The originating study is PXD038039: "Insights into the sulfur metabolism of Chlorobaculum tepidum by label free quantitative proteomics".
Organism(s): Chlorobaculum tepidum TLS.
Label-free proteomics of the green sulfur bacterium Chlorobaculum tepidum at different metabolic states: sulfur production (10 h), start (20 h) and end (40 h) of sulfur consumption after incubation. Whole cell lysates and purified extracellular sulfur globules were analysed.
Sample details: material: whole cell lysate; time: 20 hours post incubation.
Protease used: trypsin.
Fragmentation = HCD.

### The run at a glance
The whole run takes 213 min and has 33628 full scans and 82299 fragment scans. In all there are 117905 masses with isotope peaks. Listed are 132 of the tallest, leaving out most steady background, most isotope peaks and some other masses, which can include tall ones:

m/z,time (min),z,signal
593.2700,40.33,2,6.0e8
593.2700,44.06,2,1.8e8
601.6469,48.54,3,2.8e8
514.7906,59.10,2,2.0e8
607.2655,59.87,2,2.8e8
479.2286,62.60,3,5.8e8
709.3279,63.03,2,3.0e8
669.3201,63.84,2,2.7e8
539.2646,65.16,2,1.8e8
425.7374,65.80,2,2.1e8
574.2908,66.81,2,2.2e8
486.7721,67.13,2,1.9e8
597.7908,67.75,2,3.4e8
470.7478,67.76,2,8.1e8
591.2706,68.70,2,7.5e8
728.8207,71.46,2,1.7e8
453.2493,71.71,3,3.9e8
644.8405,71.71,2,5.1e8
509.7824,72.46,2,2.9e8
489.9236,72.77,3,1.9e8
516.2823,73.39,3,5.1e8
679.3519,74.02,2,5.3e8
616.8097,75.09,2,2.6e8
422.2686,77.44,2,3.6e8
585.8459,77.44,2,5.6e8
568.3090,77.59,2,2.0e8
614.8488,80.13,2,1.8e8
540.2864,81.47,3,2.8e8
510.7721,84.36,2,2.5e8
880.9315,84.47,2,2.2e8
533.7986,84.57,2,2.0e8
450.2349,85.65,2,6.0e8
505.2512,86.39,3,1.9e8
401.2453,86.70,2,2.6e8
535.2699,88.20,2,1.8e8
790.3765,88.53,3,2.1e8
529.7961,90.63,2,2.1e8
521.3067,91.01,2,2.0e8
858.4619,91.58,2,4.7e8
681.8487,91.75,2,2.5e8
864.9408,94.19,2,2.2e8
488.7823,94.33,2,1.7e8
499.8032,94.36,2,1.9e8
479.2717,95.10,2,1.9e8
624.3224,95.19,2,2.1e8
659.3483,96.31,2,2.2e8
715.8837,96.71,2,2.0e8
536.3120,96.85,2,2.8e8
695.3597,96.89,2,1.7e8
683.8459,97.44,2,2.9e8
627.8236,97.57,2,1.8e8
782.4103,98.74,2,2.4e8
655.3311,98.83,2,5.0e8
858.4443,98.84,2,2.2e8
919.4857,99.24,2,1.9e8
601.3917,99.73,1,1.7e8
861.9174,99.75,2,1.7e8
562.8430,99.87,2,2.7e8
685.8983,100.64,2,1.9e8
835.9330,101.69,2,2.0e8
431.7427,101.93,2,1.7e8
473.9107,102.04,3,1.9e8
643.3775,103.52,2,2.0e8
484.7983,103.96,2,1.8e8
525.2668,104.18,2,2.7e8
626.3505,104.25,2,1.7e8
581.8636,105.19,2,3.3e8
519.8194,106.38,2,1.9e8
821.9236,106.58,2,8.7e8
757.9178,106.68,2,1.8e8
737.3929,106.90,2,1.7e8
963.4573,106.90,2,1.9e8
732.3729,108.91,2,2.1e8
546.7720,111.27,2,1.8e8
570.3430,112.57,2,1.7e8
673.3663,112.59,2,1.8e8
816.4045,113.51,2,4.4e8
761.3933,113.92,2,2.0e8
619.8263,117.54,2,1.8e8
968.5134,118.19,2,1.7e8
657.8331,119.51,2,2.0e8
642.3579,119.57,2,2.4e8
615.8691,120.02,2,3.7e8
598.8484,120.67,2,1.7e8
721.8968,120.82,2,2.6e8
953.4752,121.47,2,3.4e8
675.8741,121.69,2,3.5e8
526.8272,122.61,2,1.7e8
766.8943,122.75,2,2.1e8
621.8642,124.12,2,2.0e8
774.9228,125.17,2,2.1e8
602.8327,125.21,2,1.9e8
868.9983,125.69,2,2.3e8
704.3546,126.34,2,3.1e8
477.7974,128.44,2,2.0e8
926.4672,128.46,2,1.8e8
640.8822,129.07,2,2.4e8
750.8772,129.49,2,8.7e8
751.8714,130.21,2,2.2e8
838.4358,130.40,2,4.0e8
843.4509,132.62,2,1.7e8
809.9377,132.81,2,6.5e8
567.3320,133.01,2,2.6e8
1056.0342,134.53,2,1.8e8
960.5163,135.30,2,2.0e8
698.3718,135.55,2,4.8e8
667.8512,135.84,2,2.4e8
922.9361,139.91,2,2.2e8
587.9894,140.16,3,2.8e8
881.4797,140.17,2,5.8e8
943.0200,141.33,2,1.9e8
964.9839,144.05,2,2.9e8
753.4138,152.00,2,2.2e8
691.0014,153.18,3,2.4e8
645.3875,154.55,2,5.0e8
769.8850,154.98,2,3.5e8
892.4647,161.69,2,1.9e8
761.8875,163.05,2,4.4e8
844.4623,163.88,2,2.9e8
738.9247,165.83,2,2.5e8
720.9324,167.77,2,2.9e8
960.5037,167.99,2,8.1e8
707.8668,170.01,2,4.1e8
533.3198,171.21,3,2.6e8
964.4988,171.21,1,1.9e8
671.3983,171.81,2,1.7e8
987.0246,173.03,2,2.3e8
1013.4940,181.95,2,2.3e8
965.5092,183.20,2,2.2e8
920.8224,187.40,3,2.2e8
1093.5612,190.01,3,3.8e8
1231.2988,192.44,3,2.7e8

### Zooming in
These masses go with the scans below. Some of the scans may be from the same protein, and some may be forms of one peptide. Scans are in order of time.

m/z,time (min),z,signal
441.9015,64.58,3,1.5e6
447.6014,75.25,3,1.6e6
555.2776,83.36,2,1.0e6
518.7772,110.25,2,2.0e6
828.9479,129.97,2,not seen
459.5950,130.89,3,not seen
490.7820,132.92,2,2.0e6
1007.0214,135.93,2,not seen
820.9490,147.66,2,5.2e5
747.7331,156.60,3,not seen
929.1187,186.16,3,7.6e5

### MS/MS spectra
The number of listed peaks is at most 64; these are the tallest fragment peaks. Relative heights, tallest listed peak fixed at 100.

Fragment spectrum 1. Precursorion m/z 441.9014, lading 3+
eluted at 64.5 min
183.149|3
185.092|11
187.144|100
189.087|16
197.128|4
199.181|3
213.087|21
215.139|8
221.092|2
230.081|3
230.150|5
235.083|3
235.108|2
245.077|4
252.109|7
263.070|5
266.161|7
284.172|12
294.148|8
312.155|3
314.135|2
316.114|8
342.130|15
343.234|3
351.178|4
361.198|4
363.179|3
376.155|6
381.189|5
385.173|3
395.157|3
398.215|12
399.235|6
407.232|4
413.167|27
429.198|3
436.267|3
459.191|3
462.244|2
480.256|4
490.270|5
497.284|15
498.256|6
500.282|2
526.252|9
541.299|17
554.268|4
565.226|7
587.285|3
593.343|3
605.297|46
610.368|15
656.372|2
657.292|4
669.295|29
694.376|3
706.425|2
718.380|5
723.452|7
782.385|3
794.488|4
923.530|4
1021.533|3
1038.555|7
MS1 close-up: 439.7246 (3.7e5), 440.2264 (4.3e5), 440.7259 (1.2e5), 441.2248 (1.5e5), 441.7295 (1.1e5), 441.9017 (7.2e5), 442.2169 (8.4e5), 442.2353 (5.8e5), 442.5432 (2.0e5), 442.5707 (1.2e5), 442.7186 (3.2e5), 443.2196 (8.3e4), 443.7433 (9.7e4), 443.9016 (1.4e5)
Identified fragments:
ion	m/z
y2	284.172
y3	398.215
y4	497.284
y5	610.368
y6	723.452
y7	794.488
y8	923.530
y9	1038.555
b2	189.087
y2-H2O	266.161
y3-NH3	381.189
y4-NH3	480.256
y5-NH3	593.343
y6-NH3	706.425
y9-NH3	1021.533
Ranked matches:
1. STPDEAIIVNHK - near certain
Source protein: DUF4412 domain-containing protein (CT1489, Q8KCD3)

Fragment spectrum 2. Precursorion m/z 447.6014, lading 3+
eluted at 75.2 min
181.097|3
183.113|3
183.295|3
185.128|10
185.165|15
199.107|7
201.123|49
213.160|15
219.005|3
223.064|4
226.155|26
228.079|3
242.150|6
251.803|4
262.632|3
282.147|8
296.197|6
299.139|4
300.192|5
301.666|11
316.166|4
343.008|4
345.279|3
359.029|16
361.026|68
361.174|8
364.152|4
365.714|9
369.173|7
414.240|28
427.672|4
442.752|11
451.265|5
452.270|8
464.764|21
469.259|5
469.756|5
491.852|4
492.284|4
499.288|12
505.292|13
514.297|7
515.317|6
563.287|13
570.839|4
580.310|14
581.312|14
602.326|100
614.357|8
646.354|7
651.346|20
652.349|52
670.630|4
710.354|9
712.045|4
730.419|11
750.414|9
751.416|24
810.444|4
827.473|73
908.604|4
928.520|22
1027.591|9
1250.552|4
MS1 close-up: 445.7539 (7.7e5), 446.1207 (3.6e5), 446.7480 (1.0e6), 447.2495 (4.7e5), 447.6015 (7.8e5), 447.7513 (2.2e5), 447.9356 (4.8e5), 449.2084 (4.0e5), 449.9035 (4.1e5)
Identified fragments:
ion	m/z
y5	602.326
y5++	301.666
y6	730.419
y6++	365.714
y7	827.473
y7++	414.240
y8	928.520
y8++	464.764
y9	1027.591
y9++	514.297
y10++	570.839
y11++	614.357
b2	201.123
y7-NH3	810.444
y9-H2O++	505.292
b2-H2O	183.113
b3-H2O	296.197
internal-TP-H2O	181.097
internal-IV-CO	185.165
internal-TP	199.107
internal-IV	213.160
internal-PK	226.155
internal-SIV	300.192
internal-PKPQ	451.265
Ranked matches:
1. LSIVTPKPQTTR - near certain
Source protein: GTPase Era (era, Q8KFN3)

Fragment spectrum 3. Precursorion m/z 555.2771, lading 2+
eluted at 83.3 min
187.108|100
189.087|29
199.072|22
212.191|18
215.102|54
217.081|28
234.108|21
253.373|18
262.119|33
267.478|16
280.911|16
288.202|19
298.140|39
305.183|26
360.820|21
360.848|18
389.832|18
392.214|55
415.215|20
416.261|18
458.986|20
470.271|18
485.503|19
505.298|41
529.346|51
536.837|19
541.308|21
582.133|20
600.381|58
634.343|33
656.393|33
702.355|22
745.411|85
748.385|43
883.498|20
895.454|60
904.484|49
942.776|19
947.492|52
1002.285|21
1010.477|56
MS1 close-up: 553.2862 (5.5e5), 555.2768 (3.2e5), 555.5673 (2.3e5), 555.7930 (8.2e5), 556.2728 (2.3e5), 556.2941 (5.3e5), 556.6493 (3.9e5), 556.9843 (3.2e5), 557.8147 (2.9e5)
Identified fragments:
ion	m/z
y3	305.183
y4	392.214
y5	505.298
y6	634.343
y7	748.385
y8	895.454
y9	1010.477
b2	215.102
a2	187.108
Ranked matches:
1. VDFNELSTGK - near certain
Source protein: D-alanyl-D-alanine carboxypeptidase (dacA, Q8KCZ2)

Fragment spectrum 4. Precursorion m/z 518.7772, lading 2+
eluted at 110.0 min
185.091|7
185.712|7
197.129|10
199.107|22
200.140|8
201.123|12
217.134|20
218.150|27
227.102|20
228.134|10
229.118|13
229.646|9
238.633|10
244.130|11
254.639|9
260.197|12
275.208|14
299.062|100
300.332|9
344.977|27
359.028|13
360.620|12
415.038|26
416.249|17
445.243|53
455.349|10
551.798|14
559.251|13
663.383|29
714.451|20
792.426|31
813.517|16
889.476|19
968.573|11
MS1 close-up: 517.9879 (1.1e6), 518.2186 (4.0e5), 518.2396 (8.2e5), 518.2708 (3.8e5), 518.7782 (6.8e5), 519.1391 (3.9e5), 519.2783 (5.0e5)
Identified fragments:
ion	m/z
y2	218.150
y6	663.383
y7	792.426
y8	889.476
y8++	445.243
y2-H2O	200.140
y2-NH3	201.123
a2	217.134
internal-PEFNA	559.251
Ranked matches:
1. FPEFNAIAK - near certain
Source protein: D-alanyl-D-alanine carboxypeptidase (dacA, Q8KCZ2)

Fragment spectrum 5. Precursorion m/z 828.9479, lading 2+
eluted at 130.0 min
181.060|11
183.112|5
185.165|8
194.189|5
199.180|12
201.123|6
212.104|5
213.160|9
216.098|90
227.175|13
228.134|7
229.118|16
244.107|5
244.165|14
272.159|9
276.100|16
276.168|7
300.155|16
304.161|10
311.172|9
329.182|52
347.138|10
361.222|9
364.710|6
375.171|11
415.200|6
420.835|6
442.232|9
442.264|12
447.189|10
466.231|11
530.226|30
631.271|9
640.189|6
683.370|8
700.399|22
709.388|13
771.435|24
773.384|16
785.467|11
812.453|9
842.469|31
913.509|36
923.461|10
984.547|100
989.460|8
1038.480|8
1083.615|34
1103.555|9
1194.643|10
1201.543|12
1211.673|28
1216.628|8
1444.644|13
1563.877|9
Identified fragments:
ion	m/z
y2	244.165
y7	773.384
y9	989.460
b2	216.098
b3	329.182
b4	442.264
y4-CH4SO	442.232
y7-CH4SO	709.388
b3-H2O	311.172
internal-PGIM(+15.99)	415.200
internal-PGIM(+15.99)D	530.226
Ranked matches:
1. SQIIILDTPGIM(+15.99)DPK - very likely
Source protein: GTPase Era (era, Q8KFN3)

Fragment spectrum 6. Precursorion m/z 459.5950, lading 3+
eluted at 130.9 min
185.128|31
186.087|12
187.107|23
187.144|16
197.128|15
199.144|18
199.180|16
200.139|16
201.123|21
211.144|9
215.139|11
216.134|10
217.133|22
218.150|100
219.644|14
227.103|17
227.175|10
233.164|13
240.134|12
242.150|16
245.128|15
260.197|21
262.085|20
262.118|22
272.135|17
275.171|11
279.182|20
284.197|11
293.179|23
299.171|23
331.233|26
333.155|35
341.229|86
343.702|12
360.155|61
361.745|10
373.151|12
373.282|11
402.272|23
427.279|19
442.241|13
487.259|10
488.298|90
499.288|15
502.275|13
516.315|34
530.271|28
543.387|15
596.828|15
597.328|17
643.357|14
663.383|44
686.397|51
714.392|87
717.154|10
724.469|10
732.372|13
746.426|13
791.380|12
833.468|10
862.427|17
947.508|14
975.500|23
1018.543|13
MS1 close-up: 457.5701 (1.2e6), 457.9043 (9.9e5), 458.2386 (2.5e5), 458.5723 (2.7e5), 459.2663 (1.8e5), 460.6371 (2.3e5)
Identified fragments:
ion	m/z
y2	218.150
y3	331.233
y4	402.272
y5	516.315
y6	663.383
y10++	596.828
b2	185.128
b3	341.229
b4	488.298
b5++	293.179
b6	714.392
b8	975.500
y2-H2O	200.139
y2-NH3	201.123
y5-NH3	499.288
y9-H2O	1018.543
a6	686.397
a8	947.508
internal-NA	186.087
internal-FP-CO	217.133
internal-PE	227.103
internal-FP	245.128
internal-FN	262.118
internal-NAI	299.171
internal-FNA	333.155
internal-RFPE	530.271
y10++ isotope	597.328
Ranked matches:
1. AIRFPEFNAIAK - near certain
Source protein: D-alanyl-D-alanine carboxypeptidase (dacA, Q8KCZ2)

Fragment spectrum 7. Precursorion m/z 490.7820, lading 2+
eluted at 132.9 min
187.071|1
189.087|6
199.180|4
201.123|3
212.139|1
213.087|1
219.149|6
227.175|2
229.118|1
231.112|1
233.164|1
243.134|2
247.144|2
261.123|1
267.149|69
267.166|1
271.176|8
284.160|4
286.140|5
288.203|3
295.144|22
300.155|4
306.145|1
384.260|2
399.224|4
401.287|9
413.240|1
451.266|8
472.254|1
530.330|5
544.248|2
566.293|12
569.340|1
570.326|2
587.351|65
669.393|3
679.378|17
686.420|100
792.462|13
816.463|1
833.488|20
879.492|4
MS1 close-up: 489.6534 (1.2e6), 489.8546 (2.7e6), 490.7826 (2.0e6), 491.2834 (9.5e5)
Identified fragments:
ion	m/z
y2	288.203
y3	401.287
y4	530.330
y5	587.351
y6	686.420
y7	833.488
b2	295.144
y2-NH3	271.176
y3-NH3	384.260
y5-H2O	569.340
y5-NH3	570.326
y6-NH3	669.393
y7-NH3	816.463
a2	267.149
internal-GE	187.071
internal-II-CO	199.180
internal-FV-CO	219.149
internal-II	227.175
internal-EI	243.134
internal-FV	247.144
internal-VGE	286.140
internal-GEI	300.155
internal-VGEI	399.224
internal-GEII	413.240
Ranked matches:
1. FFVGEIIR - near certain
Source protein: GTPase Era (era, Q8KFN3)

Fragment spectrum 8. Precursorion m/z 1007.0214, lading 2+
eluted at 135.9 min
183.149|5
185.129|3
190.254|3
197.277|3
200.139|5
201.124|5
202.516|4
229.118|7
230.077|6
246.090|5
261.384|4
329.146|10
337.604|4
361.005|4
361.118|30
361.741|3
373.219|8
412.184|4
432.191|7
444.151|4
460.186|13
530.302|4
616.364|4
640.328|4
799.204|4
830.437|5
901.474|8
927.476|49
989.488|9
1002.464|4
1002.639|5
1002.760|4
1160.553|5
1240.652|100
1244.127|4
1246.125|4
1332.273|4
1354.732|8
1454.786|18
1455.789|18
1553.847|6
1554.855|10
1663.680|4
Identified fragments:
ion	m/z
y3	373.219
y7	830.437
y8	901.474
y11	1240.652
y13	1454.786
y14	1553.847
b2	246.090
b3	361.118
b4	460.186
a4	432.191
internal-VT	201.124
internal-VE	229.118
internal-ND	230.077
internal-NDV	329.146
internal-PLEATQ	640.328
y13 isotope	1455.789
y14 isotope	1554.855
Ranked matches:
1. MNDVVTIPLEATQVEPTR - very likely
Source protein: D-alanyl-D-alanine carboxypeptidase (dacA, Q8KCZ2)

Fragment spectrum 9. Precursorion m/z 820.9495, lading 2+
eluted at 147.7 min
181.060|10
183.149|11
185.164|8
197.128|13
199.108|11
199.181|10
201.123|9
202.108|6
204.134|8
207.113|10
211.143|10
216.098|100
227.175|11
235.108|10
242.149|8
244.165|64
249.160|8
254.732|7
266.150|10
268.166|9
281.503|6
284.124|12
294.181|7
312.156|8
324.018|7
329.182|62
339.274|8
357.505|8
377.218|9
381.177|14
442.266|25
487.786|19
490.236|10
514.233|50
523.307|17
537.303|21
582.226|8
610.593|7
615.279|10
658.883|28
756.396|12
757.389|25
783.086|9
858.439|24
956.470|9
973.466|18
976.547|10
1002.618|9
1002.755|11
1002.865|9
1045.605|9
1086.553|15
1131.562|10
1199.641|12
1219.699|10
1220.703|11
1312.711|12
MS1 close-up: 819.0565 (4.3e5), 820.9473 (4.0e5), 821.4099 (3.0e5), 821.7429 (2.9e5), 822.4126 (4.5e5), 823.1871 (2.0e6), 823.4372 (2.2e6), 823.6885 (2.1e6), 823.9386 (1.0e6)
Against scan 5, this peptide measures about 16.00 Da lighter. Recurring here: that scan's b2, b3, b4 and y2. Moved by the same mass: that scan's y7 to 757.389, y9 to 973.466.
Identified fragments:
ion	m/z
y2	244.165
y4	490.236
y7	757.389
y8	858.439
y9	973.466
y10	1086.553
y11	1199.641
y12	1312.711
b2	216.098
b3	329.182
b4	442.266
b3-NH3	312.156
internal-TP	199.108
internal-II-CO	199.181
internal-II	227.175
internal-QI	242.149
internal-PGI	268.166
internal-PGIMD	514.233
Ranked matches:
1. SQIIILDTPGIMDPK - near certain
Source protein: GTPase Era (era, Q8KFN3)

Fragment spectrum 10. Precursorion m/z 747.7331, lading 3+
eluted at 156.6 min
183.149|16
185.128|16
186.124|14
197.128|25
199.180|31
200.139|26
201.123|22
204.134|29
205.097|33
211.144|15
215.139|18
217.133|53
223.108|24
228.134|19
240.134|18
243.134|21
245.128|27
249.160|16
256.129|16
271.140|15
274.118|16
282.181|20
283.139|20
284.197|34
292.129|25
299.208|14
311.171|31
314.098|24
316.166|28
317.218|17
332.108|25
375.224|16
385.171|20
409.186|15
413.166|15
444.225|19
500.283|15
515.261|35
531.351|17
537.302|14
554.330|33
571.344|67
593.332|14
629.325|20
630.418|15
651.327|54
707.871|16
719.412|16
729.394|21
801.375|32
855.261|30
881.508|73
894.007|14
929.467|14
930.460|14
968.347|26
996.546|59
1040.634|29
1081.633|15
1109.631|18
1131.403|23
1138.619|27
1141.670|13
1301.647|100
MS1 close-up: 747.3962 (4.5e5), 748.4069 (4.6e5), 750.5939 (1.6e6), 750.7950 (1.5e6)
Identified fragments:
ion	m/z
y4	500.283
y5	629.325
y7	801.375
y8	929.467
y11	1301.647
y11++	651.327
y12++	707.871
b3	332.108
b3-H2O	314.098
b4-H2O	413.166
Ranked matches:
1. ESDVIVALIPFQKGDEPIDR - very likely
Source protein: GTPase Era (era, Q8KFN3)
Likely interfering peptide: GFSYIASDEKTPAEIVTILGK (3+, m/z 747.07): y2 204.134, b2 205.097, b3 292.129, y3 317.218, y5 531.351, y6 630.418, y10 1040.634

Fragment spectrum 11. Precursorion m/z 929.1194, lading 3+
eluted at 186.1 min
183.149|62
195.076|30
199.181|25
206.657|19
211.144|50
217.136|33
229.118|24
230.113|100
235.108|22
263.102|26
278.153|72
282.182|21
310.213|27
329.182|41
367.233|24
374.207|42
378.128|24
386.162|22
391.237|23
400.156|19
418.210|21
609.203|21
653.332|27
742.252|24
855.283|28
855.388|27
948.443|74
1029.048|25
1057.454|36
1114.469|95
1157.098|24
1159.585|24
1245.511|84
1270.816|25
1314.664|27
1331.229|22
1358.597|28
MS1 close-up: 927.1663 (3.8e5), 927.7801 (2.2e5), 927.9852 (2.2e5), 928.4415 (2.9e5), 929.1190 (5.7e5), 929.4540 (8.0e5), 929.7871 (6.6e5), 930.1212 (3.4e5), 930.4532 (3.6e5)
Identified fragments:
ion	m/z
y2	278.153
y3	391.237
y5	653.332
y7	855.388
y9	1057.454
y10	1114.469
y11	1245.511
y12	1358.597
b2	230.113
b3	329.182
b9	948.443
b13	1314.664
y3-NH3	374.207
internal-PL-CO	183.149
internal-PL	211.144
internal-DI	229.118
internal-SF	235.108
internal-FD	263.102
internal-APL	282.182
internal-PLV	310.213
internal-PLVG	367.233
internal-DFD	378.128
Ranked matches:
1. TQVSFDAQAPLVGILMGSDSDFDIMK - very likely
Source protein: N5-carboxyaminoimidazole ribonucleotide mutase (purE, Q8KFF6)

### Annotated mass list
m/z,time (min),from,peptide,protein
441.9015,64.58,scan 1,STPDEAIIVNHK,DUF4412 domain-containing protein (Q8KCD3)
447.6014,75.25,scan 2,LSIVTPKPQTTR,era
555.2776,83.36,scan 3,VDFNELSTGK,dacA
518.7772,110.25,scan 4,FPEFNAIAK,dacA
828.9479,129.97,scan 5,SQIIILDTPGIM(+15.99)DPK,era
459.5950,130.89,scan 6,AIRFPEFNAIAK,dacA
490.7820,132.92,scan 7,FFVGEIIR,era
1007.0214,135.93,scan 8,MNDVVTIPLEATQVEPTR,dacA
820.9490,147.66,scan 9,SQIIILDTPGIMDPK,era
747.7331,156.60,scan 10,ESDVIVALIPFQKGDEPIDR,era
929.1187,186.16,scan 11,TQVSFDAQAPLVGILMGSDSDFDIMK,purE

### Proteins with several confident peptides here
- Scans 2, 5, 7, 9 and 10: 4 peptides of GTPase Era (era, Q8KFN3). These scans cover residues 33-44, 56-70, 87-106 and 196-203 of its 305 residues.
- Scans 3, 4, 6 and 8: 4 peptides of D-alanyl-D-alanine carboxypeptidase (dacA, Q8KCZ2). These scans cover residues 88-105, 192-203 and 207-216 of its 474 residues.